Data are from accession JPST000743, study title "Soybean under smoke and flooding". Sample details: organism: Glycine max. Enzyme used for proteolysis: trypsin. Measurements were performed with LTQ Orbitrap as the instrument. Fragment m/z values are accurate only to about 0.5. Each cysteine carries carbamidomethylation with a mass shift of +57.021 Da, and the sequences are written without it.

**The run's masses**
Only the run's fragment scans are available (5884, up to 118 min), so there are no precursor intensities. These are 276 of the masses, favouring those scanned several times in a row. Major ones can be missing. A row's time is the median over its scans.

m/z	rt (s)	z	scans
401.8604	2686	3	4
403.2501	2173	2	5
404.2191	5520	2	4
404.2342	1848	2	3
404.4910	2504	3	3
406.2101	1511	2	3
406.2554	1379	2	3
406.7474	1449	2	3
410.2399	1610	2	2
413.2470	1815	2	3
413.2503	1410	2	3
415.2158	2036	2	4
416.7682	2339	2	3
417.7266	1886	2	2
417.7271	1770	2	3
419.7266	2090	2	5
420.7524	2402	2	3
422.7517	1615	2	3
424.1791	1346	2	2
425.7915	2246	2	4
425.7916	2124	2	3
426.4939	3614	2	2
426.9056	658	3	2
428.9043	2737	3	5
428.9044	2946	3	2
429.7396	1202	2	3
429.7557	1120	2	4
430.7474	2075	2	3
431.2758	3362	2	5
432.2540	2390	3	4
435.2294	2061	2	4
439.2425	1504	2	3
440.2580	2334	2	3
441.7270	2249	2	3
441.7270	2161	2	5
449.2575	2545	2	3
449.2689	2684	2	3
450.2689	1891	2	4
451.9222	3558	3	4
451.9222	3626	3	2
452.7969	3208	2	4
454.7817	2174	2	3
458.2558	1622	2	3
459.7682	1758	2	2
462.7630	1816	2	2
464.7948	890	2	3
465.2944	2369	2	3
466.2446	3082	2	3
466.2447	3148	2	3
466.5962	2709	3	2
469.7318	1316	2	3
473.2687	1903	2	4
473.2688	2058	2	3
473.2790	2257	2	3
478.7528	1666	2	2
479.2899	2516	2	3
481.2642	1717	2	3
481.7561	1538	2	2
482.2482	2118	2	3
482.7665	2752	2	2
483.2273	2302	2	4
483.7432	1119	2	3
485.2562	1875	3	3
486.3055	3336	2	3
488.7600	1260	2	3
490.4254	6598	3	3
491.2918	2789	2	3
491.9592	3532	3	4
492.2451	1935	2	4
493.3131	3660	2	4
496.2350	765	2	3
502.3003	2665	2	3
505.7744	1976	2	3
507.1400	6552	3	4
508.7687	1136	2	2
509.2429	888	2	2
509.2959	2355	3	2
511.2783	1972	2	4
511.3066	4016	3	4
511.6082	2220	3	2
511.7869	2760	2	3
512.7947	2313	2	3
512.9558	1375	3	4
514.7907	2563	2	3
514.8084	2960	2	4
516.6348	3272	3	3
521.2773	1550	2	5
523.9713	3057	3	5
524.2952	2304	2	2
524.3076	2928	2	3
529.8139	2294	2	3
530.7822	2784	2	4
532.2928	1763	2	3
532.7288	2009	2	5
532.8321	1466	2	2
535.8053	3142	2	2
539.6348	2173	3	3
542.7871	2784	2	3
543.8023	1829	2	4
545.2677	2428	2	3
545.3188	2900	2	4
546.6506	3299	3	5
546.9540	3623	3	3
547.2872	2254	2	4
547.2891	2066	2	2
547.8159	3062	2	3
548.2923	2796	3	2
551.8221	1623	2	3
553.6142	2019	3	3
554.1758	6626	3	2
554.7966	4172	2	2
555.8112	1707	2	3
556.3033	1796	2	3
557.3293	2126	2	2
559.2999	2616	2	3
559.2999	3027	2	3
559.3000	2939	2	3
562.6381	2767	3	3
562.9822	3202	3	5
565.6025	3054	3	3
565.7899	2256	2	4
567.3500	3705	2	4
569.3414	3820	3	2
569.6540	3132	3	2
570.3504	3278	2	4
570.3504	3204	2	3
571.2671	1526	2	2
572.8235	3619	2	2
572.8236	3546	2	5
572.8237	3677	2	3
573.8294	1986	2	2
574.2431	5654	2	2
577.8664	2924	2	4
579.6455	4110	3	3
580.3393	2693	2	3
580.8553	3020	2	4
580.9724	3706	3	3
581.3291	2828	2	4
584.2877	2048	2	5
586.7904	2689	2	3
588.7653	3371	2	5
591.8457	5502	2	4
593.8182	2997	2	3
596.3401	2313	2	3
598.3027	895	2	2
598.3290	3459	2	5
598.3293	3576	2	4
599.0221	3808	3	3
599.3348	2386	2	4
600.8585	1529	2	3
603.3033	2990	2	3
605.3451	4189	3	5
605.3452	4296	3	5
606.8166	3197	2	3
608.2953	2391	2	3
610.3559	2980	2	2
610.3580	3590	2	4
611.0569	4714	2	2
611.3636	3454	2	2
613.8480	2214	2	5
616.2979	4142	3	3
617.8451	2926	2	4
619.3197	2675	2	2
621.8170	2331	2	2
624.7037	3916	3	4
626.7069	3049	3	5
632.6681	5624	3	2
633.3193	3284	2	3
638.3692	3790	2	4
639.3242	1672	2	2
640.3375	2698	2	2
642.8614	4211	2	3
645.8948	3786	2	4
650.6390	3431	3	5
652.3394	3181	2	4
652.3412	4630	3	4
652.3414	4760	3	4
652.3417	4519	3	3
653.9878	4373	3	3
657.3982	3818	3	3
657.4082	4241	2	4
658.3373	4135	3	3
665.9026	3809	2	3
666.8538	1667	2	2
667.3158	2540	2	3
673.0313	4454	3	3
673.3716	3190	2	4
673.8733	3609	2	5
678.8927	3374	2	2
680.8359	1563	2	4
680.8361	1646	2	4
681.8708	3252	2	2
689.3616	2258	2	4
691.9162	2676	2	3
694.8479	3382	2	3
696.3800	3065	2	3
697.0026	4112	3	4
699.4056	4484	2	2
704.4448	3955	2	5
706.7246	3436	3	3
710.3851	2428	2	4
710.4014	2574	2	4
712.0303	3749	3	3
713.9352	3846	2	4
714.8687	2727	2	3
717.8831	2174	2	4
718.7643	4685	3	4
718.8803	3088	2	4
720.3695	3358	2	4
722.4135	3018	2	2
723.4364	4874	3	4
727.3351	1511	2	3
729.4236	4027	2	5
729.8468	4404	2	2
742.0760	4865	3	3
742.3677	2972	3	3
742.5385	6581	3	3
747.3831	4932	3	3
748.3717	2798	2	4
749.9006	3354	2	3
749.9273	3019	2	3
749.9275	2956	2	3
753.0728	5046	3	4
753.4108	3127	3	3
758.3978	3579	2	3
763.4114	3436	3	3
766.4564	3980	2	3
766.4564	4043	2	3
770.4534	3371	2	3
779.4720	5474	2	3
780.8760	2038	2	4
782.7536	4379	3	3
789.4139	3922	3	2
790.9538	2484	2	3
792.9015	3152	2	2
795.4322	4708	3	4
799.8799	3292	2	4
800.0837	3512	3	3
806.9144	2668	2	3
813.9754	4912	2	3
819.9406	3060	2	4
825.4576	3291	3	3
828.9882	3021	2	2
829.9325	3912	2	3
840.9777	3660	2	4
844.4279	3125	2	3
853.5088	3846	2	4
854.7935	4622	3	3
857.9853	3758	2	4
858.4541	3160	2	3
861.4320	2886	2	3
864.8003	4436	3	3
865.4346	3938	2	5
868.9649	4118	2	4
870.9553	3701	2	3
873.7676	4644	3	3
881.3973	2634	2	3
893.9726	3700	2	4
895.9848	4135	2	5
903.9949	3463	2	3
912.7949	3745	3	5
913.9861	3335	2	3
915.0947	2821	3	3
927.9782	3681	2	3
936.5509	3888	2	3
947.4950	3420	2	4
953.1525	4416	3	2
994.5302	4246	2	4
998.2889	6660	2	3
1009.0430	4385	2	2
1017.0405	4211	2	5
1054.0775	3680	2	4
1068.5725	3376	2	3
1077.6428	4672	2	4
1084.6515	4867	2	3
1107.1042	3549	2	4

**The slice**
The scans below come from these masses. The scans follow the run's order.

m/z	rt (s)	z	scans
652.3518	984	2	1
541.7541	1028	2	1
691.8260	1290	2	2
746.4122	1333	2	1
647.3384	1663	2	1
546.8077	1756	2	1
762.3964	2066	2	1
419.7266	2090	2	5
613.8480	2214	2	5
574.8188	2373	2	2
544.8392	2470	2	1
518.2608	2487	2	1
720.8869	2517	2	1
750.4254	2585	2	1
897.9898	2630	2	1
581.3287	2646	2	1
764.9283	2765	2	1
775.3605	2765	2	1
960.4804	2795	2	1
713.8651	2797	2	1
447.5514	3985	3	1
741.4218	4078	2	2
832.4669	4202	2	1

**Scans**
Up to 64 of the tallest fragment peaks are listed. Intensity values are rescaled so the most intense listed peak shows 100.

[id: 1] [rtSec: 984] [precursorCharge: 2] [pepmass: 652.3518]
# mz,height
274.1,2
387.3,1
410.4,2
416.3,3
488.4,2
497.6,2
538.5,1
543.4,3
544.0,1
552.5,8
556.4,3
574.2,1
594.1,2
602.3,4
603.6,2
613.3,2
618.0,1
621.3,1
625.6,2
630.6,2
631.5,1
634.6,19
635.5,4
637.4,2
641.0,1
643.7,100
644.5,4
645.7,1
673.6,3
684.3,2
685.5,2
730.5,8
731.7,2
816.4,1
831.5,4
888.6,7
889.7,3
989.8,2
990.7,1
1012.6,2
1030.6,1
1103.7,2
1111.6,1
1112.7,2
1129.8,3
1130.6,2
Assigned peaks: 602.3 -> y5, 673.6 -> y6, 730.5 -> y7, 831.5 -> y8, 888.6 -> y9, 989.8 -> y10, 552.5 -> y11(2+), 416.3 -> b4, 1129.8 -> b12, 543.4 -> y11-H2O(2+), 556.4 -> b6-H2O, 613.3 -> b7-H2O, 684.3 -> b8-H2O, 643.7 -> precursor-H2O(2+), 889.7 -> y9 13C, 990.7 -> y10 13C
Peptide matches: {"VTNTGTGANTIVR": "very high"}

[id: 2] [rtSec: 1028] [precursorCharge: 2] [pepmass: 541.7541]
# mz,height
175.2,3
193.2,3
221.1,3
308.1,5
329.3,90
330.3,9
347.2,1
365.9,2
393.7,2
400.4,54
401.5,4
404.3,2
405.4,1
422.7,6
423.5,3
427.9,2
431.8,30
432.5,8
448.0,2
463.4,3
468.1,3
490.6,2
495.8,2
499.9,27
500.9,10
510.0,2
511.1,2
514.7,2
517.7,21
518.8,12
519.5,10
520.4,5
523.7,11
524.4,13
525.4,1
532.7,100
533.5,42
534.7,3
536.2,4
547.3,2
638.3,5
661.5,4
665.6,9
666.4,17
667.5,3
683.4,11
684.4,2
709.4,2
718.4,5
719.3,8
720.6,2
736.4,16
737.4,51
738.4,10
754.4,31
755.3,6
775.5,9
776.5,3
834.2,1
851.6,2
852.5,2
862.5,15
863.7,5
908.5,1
Assigned peaks: 175.2 -> y1, 329.3 -> y3, 400.4 -> y4, 661.5 -> y6, 718.4 -> y7, 775.5 -> y8, 862.5 -> y9, 431.8 -> y9(2+), 221.1 -> b2, 308.1 -> b3, 536.2 -> b6, 683.4 -> b7, 754.4 -> b8, 851.6 -> b9, 908.5 -> b10, 404.3 -> b5-H2O, 666.4 -> b7-NH3, 736.4 -> b8-H2O, 737.4 -> b8-NH3, 193.2 -> a2, 532.7 -> precursor-H2O(2+), 401.5 -> y4 13C, 667.5 -> b7-NH3 13C, 684.4 -> b7 13C, 738.4 -> b8-NH3 13C, 755.3 -> b8 13C, 776.5 -> y8 13C, 852.5 -> b9 13C, 863.7 -> y9 13C
Peptide matches: {"GYSGGNFAPGR": "very high"}

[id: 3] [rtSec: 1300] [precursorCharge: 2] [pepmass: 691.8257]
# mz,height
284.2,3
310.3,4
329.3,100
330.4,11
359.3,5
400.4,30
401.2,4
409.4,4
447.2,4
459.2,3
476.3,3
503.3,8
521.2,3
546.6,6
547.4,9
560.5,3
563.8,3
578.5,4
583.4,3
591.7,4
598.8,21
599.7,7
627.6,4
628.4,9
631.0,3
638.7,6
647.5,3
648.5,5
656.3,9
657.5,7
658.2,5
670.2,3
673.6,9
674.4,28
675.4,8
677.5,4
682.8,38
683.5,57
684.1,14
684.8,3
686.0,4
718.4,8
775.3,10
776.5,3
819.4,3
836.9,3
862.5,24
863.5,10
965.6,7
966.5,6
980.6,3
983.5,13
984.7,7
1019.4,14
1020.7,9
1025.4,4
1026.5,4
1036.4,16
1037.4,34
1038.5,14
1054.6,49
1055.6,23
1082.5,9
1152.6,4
Compared with scan 2, this peptide measures about 300.14 Da heavier. Shared peaks include that scan's y3, y4 and y9. Shifted by that mass: scan 2's b2 to 521.2 (b5 here), b7 to 983.5 (b10 here), b8 to 1054.6 (b11 here).
Assigned peaks: 329.3 -> y3, 400.4 -> y4, 547.4 -> y5, 862.5 -> y9, 1082.5 -> y11, 598.8 -> y12(2+), 521.2 -> b5, 983.5 -> b10, 1054.6 -> b11, 284.2 -> b3-NH3, 503.3 -> b5-H2O, 647.5 -> b7-H2O, 819.4 -> b9-NH3, 965.6 -> b10-H2O, 682.8 -> precursor-H2O(2+), 401.2 -> y4 13C, 863.5 -> y9 13C, 984.7 -> b10 13C, 1055.6 -> b11 13C
Peptide matches: {"SVNGYSGGNFAPGR": "very high"}

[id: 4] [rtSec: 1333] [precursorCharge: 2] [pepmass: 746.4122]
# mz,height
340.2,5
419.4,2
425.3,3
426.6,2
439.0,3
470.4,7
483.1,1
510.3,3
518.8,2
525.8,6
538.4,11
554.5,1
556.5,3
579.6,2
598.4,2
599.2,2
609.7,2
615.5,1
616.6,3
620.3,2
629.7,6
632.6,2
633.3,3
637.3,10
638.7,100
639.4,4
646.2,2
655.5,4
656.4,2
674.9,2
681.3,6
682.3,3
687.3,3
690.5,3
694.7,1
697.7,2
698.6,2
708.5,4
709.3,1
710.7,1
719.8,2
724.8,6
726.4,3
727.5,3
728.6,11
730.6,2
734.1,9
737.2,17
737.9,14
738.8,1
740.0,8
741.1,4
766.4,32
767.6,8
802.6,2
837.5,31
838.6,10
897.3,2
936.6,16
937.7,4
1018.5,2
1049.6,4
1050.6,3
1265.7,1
Assigned peaks: 470.4 -> y4, 598.4 -> y5, 766.4 -> y7, 837.5 -> y8, 419.4 -> y8(2+), 936.6 -> y9, 1049.6 -> y10, 638.7 -> y12(2+), 655.5 -> b6, 726.4 -> b7, 425.3 -> b4-H2O, 538.4 -> b5-H2O, 637.3 -> b6-H2O, 737.2 -> precursor-H2O(2+), 767.6 -> y7 13C, 838.6 -> y8 13C, 937.7 -> y9 13C, 1050.6 -> y10 13C
Peptide matches: {"SEPELVAPAKPTPR": "very high"}

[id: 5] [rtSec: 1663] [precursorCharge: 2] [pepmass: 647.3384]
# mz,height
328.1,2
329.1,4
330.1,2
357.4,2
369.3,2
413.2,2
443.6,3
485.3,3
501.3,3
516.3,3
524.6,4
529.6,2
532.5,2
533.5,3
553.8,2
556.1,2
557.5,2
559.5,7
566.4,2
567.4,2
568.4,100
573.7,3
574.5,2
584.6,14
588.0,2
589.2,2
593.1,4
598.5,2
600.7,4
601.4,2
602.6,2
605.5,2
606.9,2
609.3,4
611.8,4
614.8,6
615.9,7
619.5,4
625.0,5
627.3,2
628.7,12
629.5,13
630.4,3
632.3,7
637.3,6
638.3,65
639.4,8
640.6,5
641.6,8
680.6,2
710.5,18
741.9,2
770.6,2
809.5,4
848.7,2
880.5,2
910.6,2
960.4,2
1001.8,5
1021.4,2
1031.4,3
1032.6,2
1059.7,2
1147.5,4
Assigned peaks: 524.6 -> y4, 710.5 -> y6, 809.5 -> y7, 910.6 -> y8, 568.4 -> y10(2+), 485.3 -> b5, 584.6 -> b6, 567.4 -> b6-NH3, 637.3 -> b7-H2O, 638.3 -> precursor-H2O(2+)
Peptide matches: {"ASPQTVADYTLK": "very high"}

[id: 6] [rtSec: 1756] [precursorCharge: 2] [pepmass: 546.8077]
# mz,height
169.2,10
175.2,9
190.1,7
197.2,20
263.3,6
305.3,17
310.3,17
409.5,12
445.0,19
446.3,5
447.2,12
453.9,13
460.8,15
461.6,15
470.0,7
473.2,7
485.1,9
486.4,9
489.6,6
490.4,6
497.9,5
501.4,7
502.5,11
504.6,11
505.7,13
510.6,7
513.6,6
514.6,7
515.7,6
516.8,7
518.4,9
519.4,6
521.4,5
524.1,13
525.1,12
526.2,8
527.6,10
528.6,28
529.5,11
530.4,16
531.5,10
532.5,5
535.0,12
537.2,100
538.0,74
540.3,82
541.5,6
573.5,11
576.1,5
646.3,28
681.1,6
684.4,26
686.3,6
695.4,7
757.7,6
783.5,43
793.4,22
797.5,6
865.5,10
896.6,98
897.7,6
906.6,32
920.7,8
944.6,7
Assigned peaks: 521.4 -> y4, 684.4 -> y5, 797.5 -> y6, 896.6 -> y7, 197.2 -> b2, 409.5 -> b4, 686.3 -> b6, 169.2 -> a2, 897.7 -> y7 13C
Peptide matches: {"PVVIYNYPK": "low", "PVIVYNYPK": "very low"}

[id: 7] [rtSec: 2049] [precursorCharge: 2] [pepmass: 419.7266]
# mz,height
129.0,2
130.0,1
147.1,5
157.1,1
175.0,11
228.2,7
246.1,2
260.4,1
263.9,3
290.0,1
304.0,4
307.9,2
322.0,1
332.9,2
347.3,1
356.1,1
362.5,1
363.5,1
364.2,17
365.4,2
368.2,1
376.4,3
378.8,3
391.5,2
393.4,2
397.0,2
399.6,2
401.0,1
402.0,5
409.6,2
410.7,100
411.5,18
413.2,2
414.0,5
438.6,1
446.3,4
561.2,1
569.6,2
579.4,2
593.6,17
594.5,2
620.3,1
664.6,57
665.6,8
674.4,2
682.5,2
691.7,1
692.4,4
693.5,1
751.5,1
Assigned peaks: 446.3 -> y3, 593.6 -> y4, 664.6 -> y5, 376.4 -> y6(2+), 175.0 -> b2, 246.1 -> b3, 393.4 -> b4, 692.4 -> b6, 129.0 -> y1-H2O, 228.2 -> b3-H2O, 410.7 -> precursor-H2O(2+), 594.5 -> y4 13C, 665.6 -> y5 13C, 693.5 -> b6 13C
Peptide matches: {"SSAFWLK": "very high"}

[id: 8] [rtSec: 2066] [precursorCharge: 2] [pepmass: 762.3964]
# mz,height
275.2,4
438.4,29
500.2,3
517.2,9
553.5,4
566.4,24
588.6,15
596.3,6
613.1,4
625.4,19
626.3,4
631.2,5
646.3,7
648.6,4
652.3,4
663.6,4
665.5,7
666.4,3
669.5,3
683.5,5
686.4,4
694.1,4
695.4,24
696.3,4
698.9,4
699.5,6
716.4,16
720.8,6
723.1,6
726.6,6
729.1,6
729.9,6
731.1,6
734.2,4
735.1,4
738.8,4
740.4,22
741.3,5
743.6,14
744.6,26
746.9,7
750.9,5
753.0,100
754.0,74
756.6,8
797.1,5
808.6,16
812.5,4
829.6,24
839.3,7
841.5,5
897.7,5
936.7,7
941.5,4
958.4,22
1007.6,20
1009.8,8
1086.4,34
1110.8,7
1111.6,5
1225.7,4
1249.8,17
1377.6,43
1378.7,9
Assigned peaks: 275.2 -> y2, 438.4 -> y3, 566.4 -> y4, 695.4 -> y5, 808.6 -> y6, 936.7 -> y7, 1007.6 -> y8, 1225.7 -> y10, 517.2 -> b5, 588.6 -> b6, 716.4 -> b7, 829.6 -> b8, 958.4 -> b9, 1086.4 -> b10, 1249.8 -> b11, 1377.6 -> b12, 500.2 -> b5-NH3, 699.5 -> b7-NH3, 812.5 -> b8-NH3, 941.5 -> b9-NH3, 753.0 -> precursor-H2O(2+), 696.3 -> y5 13C, 1378.7 -> b12 13C
Peptide matches: {"VAQFAAQLEQYQK": "very high"}

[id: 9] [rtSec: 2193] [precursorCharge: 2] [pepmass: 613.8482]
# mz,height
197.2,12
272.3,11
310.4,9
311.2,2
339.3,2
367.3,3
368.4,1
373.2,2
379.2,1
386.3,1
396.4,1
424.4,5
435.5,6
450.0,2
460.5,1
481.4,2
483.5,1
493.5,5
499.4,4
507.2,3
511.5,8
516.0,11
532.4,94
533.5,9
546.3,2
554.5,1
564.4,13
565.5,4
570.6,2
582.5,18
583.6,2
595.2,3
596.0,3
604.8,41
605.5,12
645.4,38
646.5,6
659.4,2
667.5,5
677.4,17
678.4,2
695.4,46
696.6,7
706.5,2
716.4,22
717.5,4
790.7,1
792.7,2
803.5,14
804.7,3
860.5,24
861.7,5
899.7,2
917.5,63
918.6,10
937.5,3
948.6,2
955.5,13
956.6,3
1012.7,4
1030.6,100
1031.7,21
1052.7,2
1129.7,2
Assigned peaks: 272.3 -> y2, 435.5 -> y3, 532.4 -> y4, 645.4 -> y5, 716.4 -> y6, 803.5 -> y7, 860.5 -> y8, 917.5 -> y9, 1030.6 -> y10, 516.0 -> y10(2+), 197.2 -> b2, 310.4 -> b3, 367.3 -> b4, 424.4 -> b5, 511.5 -> b6, 582.5 -> b7, 695.4 -> b8, 955.5 -> b10, 1012.7 -> y10-H2O, 493.5 -> b6-H2O, 564.4 -> b7-H2O, 677.4 -> b8-H2O, 937.5 -> b10-H2O, 667.5 -> a8, 604.8 -> precursor-H2O(2+), 533.5 -> y4 13C, 583.6 -> b7 13C, 646.5 -> y5 13C, 678.4 -> b8-H2O 13C, 696.6 -> b8 13C, 717.5 -> y6 13C, 861.7 -> y8 13C, 918.6 -> y9 13C, 956.6 -> b10 13C, 1031.7 -> y10 13C
Peptide matches: {"PVLGGSALPYPR": "very high"}

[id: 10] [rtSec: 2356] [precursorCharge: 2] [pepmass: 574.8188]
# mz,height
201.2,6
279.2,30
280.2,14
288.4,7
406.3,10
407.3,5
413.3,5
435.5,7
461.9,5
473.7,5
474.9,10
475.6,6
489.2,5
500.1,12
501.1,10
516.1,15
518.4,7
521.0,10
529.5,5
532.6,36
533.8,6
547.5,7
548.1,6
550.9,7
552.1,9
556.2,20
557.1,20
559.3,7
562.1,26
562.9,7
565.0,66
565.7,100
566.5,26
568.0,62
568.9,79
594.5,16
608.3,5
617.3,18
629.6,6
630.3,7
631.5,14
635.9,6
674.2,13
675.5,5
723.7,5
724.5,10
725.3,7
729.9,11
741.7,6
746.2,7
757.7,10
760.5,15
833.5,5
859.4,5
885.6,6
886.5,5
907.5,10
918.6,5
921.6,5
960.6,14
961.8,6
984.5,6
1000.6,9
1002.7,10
Assigned peaks: 532.6 -> y5, 631.5 -> y6, 760.5 -> y7, 907.5 -> y8, 518.4 -> b5, 617.3 -> b6, 674.2 -> b7, 984.5 -> b10-H2O, 1002.7 -> b10 or y9-H2O, 565.7 -> precursor-H2O(2+)
Peptide matches: {"AGLFEVGSLQK": "very high"}

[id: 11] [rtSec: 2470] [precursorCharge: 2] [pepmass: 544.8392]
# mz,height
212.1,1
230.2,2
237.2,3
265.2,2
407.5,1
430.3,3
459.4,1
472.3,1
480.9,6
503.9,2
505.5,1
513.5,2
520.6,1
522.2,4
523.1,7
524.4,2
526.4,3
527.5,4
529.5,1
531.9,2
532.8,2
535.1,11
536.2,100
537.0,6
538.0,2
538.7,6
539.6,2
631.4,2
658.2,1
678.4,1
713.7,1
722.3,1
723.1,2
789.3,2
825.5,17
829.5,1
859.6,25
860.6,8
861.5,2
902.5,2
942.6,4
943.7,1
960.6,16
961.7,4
Assigned peaks: 859.6 -> y7, 430.3 -> y7(2+), 960.6 -> y8, 480.9 -> y8(2+), 230.2 -> b2, 536.2 -> precursor-H2O(2+), 860.6 -> y7 13C, 961.7 -> y8 13C
Peptide matches: {"KTPELIFLK": "very high"}

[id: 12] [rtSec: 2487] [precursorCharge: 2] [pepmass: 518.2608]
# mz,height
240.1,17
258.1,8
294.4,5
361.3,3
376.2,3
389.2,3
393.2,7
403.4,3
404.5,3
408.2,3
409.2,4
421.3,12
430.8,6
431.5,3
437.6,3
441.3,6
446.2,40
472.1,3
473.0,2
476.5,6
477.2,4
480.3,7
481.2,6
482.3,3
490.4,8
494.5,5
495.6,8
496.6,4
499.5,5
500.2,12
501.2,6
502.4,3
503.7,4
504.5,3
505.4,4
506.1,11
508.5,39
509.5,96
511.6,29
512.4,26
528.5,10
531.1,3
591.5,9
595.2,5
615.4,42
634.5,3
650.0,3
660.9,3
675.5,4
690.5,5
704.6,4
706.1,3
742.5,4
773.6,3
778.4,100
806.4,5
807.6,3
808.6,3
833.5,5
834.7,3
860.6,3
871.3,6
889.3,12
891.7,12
Assigned peaks: 294.4 -> y2, 441.3 -> y3, 528.5 -> y4, 615.4 -> y5, 778.4 -> y6, 891.7 -> y7, 446.2 -> y7(2+), 258.1 -> b3, 421.3 -> b4, 508.5 -> b5, 742.5 -> b7, 889.3 -> b8, 240.1 -> b3-H2O, 509.5 -> precursor-H2O(2+)
Peptide matches: {"GSIYSSFFK": "very high"}

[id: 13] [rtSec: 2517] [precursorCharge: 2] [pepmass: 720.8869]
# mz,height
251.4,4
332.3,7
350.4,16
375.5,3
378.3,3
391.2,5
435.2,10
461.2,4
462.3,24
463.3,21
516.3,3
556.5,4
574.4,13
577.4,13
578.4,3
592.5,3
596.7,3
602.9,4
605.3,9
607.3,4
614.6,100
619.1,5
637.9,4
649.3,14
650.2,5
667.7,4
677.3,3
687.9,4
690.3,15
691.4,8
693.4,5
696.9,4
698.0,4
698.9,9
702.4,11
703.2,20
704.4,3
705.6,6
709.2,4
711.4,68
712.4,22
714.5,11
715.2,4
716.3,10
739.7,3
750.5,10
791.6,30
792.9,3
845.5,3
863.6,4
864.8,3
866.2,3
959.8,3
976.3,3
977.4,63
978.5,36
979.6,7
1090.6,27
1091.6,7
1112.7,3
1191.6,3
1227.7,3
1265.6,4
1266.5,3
Assigned peaks: 462.3 -> y4, 577.4 -> y5, 690.3 -> y6, 791.6 -> y7, 977.4 -> y8, 1090.6 -> y9, 1227.7 -> y10, 614.6 -> y10(2+), 350.4 -> b3, 649.3 -> b5, 750.5 -> b6, 863.6 -> b7, 1265.6 -> b11, 332.3 -> b3-H2O, 845.5 -> b7-H2O, 435.2 -> a4, 711.4 -> precursor-H2O(2+), 578.4 -> y5 13C, 650.2 -> b5 13C, 691.4 -> y6 13C, 864.8 -> b7 13C, 1091.6 -> y9 13C, 1266.5 -> b11 13C
Peptide matches: {"LVHLWTLDSAER selected as M+1": "high"}

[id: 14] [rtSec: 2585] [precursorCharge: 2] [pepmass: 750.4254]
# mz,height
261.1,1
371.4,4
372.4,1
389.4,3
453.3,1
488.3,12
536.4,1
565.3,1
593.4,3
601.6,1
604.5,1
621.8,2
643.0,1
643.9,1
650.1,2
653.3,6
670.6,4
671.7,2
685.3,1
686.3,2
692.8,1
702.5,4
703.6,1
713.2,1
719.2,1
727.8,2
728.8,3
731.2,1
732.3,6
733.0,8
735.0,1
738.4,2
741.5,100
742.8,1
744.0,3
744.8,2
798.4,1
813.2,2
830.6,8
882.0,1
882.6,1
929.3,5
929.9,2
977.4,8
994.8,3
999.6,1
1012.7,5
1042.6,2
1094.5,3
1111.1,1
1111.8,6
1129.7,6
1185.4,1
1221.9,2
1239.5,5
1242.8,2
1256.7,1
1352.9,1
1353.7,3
Assigned peaks: 389.4 -> y3, 488.3 -> y4, 702.5 -> y6, 830.6 -> y7, 1129.7 -> y10, 1242.8 -> y11, 670.6 -> b6, 1012.7 -> b9, 653.3 -> b6-NH3, 994.8 -> b9-H2O, 1094.5 -> b10-NH3, 741.5 -> precursor-H2O(2+), 671.7 -> b6 13C, 703.6 -> y6 13C
Peptide matches: {"QEISLVQTIVQNK": "very high"}

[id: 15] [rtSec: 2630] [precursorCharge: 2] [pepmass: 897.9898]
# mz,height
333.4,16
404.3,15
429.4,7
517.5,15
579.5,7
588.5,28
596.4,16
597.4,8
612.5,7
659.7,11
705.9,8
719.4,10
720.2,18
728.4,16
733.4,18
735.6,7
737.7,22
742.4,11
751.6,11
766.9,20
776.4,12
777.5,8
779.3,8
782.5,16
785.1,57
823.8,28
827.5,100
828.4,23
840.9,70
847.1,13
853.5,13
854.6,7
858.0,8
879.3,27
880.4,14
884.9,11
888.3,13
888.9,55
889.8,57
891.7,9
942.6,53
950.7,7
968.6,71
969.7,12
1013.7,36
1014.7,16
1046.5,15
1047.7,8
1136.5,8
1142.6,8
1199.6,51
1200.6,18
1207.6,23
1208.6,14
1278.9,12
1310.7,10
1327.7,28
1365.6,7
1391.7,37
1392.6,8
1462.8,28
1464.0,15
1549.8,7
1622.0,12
Assigned peaks: 333.4 -> y3, 404.3 -> y4, 517.5 -> y5, 588.5 -> y6, 659.7 -> y7, 827.5 -> y9, 942.6 -> y10, 1013.7 -> y11, 1142.6 -> y12, 1199.6 -> y13, 1327.7 -> y14, 728.4 -> y15(2+), 785.1 -> y16(2+), 596.4 -> b5, 782.5 -> b7, 853.5 -> b8, 968.6 -> b9, 1136.5 -> b11, 1207.6 -> b12, 1278.9 -> b13, 1391.7 -> b14, 1462.8 -> b15, 1549.8 -> b16, 1310.7 -> y14-NH3, 579.5 -> b5-NH3, 950.7 -> b9-H2O, 888.9 -> precursor-H2O(2+), 597.4 -> b5 13C, 828.4 -> y9 13C, 854.6 -> b8 13C, 969.7 -> b9 13C, 1014.7 -> y11 13C, 1200.6 -> y13 13C, 1208.6 -> b12 13C, 1392.6 -> b14 13C, 1464.0 -> b15 13C
Peptide matches: {"LLLQQGEADPAAALASAR": "very high"}

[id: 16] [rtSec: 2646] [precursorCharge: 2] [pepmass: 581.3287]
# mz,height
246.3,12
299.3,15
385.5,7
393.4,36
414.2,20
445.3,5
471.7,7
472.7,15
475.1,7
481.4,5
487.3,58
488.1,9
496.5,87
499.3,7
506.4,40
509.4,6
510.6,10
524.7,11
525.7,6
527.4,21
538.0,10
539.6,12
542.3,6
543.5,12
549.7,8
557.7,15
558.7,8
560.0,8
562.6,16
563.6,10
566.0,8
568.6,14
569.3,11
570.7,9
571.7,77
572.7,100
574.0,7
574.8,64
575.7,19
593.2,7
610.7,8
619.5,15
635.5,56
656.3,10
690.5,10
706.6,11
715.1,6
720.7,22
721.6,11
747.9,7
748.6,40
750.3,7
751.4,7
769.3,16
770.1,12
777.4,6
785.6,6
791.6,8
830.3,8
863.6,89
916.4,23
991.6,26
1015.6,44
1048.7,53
Assigned peaks: 246.3 -> y2, 393.4 -> y3, 506.4 -> y4, 635.5 -> y5, 748.6 -> y6, 863.6 -> y7, 991.6 -> y8, 496.5 -> y8(2+), 1048.7 -> y9, 299.3 -> b3, 414.2 -> b4, 527.4 -> b5, 656.3 -> b6, 1015.6 -> b9, 509.4 -> b5-H2O, 751.4 -> b7-H2O, 499.3 -> a5, 572.7 -> precursor-H2O(2+)
Peptide matches: {"IGQDLELFVK": "very high"}

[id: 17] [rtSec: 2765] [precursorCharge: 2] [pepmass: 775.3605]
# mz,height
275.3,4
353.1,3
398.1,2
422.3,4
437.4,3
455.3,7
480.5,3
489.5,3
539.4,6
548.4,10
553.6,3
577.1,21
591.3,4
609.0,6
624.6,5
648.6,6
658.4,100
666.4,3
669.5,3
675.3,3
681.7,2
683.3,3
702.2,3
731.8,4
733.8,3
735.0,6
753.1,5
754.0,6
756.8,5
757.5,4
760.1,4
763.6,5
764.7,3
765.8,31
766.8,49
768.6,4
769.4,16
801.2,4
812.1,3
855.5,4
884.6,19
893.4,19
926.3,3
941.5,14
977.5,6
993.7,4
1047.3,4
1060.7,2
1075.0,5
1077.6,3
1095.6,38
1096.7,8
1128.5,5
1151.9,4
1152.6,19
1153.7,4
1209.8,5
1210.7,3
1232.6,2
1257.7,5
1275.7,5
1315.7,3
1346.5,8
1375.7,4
Assigned peaks: 275.3 -> y3, 422.3 -> y4, 884.6 -> y8, 941.5 -> y9, 1095.6 -> y11, 548.4 -> y11(2+), 1152.6 -> y12, 577.1 -> y12(2+), 1315.7 -> y13, 658.4 -> y13(2+), 398.1 -> b3, 455.3 -> b4, 666.4 -> b7, 763.6 -> b8, 926.3 -> b9, 1128.5 -> b11, 1275.7 -> b12, 1346.5 -> b13, 769.4 -> y7-H2O, 437.4 -> b4-H2O, 591.3 -> b6-H2O, 1257.7 -> b12-H2O, 766.8 -> precursor-H2O(2+), 1096.7 -> y11 13C, 1153.7 -> y12 13C
Peptide matches: {"SFYGPGGPYAMFAGK": "very high"}

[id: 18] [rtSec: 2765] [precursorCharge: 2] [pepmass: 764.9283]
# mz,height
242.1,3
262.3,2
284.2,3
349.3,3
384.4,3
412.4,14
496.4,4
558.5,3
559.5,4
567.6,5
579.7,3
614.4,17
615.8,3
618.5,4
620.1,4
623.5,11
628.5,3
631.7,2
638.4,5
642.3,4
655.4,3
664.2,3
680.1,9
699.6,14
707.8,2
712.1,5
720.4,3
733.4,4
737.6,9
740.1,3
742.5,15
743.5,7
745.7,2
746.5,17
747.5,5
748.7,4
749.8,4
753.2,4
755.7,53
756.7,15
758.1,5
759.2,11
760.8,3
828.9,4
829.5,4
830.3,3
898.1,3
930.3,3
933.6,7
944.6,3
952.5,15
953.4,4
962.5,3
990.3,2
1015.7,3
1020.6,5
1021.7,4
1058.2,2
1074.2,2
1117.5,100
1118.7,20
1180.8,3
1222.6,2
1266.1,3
Assigned peaks: 262.3 -> y2, 349.3 -> y3, 496.4 -> y4, 567.6 -> y5, 638.4 -> y6, 737.6 -> y7, 933.6 -> y9, 1020.6 -> y10, 1117.5 -> y11, 559.5 -> y11(2+), 623.5 -> y12(2+), 680.1 -> y13(2+), 284.2 -> b3, 412.4 -> b4, 962.5 -> b10, 1180.8 -> b12, 720.4 -> y7-NH3, 614.4 -> y12-H2O(2+), 699.6 -> y14-H2O(2+), 944.6 -> b10-H2O, 1015.7 -> b11-H2O, 384.4 -> a4, 755.7 -> precursor-H2O(2+), 1021.7 -> y10 13C, 1118.7 -> y11 13C
Peptide matches: {"LGIQPSPVVAAFSSR": "very high"}

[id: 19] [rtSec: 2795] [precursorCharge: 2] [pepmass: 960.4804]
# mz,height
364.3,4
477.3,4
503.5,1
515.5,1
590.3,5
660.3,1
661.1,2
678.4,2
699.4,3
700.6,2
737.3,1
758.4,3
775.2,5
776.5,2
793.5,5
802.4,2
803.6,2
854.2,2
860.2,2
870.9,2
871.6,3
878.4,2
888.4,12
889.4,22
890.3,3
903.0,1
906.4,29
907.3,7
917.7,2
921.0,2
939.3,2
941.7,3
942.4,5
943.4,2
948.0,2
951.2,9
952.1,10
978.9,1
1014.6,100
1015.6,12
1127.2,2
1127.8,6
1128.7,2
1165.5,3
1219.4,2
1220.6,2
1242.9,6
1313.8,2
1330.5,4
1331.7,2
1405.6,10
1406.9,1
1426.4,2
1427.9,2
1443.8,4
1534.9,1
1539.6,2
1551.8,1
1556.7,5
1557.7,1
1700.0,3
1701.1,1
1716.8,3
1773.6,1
Assigned peaks: 364.3 -> y3, 477.3 -> y4, 590.3 -> y5, 1014.6 -> y9, 1127.8 -> y10, 1242.9 -> y11, 1405.6 -> y12, 678.4 -> b6, 793.5 -> b7, 906.4 -> b8, 1330.5 -> b12, 1443.8 -> b13, 1556.7 -> b14, 1716.8 -> b15, 775.2 -> b7-H2O, 888.4 -> b8-H2O, 889.4 -> b8-NH3, 1313.8 -> b12-NH3, 1700.0 -> b15-NH3, 878.4 -> a8, 951.2 -> precursor-H2O(2+), 890.3 -> b8-NH3 13C, 907.3 -> b8 13C, 1015.6 -> y9 13C, 1128.7 -> y10 13C, 1331.7 -> b12 13C, 1557.7 -> b14 13C, 1701.1 -> b15-NH3 13C
Peptide matches: {"SLANEYDIPNNVLLCGK": "very high"}

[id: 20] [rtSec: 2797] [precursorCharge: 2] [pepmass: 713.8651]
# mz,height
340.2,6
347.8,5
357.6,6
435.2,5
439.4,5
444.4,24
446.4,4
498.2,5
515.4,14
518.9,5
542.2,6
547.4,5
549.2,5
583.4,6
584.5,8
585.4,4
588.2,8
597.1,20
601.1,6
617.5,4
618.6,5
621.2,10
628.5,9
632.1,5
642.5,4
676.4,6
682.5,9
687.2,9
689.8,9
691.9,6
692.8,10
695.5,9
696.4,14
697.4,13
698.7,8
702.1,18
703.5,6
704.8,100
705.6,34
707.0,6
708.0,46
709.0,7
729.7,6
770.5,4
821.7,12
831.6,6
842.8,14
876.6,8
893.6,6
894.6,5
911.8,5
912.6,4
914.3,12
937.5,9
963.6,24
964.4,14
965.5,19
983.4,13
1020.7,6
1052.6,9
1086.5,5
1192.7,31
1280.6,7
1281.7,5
Assigned peaks: 444.4 -> y4, 515.4 -> y5, 628.5 -> y6, 876.6 -> y8, 963.6 -> y9, 1020.7 -> y10, 1192.7 -> y12, 597.1 -> y12(2+), 912.6 -> b9, 983.4 -> b10, 1280.6 -> b13, 446.4 -> b5-H2O, 965.5 -> b10-H2O, 1052.6 -> b11-H2O, 704.8 -> precursor-H2O(2+), 964.4 -> y9 13C, 1281.7 -> b13 13C
Peptide matches: {"SFGDGSFTLASPLK": "very high"}

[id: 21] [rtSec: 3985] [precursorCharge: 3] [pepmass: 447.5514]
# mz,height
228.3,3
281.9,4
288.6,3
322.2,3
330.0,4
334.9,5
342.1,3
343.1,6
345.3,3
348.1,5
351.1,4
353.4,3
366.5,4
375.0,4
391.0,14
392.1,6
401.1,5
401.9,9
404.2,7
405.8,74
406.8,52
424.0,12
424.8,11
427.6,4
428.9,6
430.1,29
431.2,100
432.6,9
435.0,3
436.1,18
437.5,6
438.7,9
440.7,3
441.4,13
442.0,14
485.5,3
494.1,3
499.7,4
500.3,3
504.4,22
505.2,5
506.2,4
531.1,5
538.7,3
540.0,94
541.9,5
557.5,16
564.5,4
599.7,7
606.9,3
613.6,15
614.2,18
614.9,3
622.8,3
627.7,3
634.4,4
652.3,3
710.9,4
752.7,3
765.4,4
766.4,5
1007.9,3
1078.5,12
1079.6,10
Assigned peaks: no assignments
Peptide matches: unknown

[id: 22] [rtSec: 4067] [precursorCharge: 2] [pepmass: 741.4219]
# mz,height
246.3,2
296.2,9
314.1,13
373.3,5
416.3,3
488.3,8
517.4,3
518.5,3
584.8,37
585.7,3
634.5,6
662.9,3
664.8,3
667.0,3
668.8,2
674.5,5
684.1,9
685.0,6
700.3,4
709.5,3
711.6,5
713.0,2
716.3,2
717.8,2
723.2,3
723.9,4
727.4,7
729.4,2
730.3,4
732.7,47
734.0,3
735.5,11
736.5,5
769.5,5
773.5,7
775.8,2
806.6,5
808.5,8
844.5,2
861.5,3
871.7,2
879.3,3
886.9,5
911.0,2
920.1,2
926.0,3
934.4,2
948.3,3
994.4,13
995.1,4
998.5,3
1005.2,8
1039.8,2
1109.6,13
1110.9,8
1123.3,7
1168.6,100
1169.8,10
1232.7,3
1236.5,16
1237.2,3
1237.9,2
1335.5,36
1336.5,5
Assigned peaks: 246.3 -> y2, 488.3 -> y4, 674.5 -> y5, 773.5 -> y6, 1168.6 -> y10, 584.8 -> y10(2+), 634.5 -> y11(2+), 314.1 -> b3, 709.5 -> b7, 808.5 -> b8, 994.4 -> b9, 1236.5 -> b11, 1335.5 -> b12, 296.2 -> b3-H2O, 732.7 -> precursor-H2O(2+), 1169.8 -> y10 13C, 1336.5 -> b12 13C
Peptide matches: {"[+42.0106]-ATVPGQLVWEIVK": "very high"}

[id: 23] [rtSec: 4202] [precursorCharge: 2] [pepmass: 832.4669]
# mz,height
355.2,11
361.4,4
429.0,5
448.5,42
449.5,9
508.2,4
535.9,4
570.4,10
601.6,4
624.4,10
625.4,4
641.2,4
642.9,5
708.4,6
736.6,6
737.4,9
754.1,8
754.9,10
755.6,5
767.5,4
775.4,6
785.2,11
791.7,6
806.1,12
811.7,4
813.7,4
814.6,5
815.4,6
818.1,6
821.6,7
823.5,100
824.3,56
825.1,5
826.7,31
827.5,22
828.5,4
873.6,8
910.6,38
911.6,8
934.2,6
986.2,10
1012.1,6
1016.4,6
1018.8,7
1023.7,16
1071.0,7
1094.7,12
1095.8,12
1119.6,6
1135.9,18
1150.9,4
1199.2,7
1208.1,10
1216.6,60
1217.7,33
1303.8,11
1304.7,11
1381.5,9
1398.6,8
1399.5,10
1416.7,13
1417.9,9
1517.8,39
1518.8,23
Assigned peaks: 361.4 -> y3, 448.5 -> y4, 708.4 -> y6, 910.6 -> y8, 1023.7 -> y9, 1094.7 -> y10, 570.4 -> b6, 1216.6 -> b12, 1303.8 -> b13, 1416.7 -> b14, 1517.8 -> b15, 624.4 -> b7-NH3, 736.6 -> b8-H2O, 737.4 -> b8-NH3, 813.7 -> a9, 449.5 -> y4 13C, 625.4 -> b7-NH3 13C, 911.6 -> y8 13C, 1217.7 -> b12 13C, 1304.7 -> b13 13C, 1417.9 -> b14 13C, 1518.8 -> b15 13C
Peptide matches: {"NAGTLLALSDFLSLTK": "very high"}

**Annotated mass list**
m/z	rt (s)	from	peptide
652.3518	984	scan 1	VTNTGTGANTIVR
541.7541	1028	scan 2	GYSGGNFAPGR
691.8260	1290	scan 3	SVNGYSGGNFAPGR
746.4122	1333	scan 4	SEPELVAPAKPTPR
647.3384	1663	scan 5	ASPQTVADYTLK
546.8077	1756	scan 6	PVVIYNYPK (only a guess)
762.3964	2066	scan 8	VAQFAAQLEQYQK
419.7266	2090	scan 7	SSAFWLK
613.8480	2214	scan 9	PVLGGSALPYPR
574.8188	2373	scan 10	AGLFEVGSLQK
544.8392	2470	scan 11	KTPELIFLK
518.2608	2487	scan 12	GSIYSSFFK
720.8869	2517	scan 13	LVHLWTLDSAER selected as M+1
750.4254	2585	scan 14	QEISLVQTIVQNK
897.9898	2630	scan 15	LLLQQGEADPAAALASAR
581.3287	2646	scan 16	IGQDLELFVK
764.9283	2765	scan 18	LGIQPSPVVAAFSSR
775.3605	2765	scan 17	SFYGPGGPYAMFAGK
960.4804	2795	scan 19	SLANEYDIPNNVLLCGK
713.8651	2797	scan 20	SFGDGSFTLASPLK
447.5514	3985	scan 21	unassigned
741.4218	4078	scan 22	[+42.0106]-ATVPGQLVWEIVK
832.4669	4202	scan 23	NAGTLLALSDFLSLTK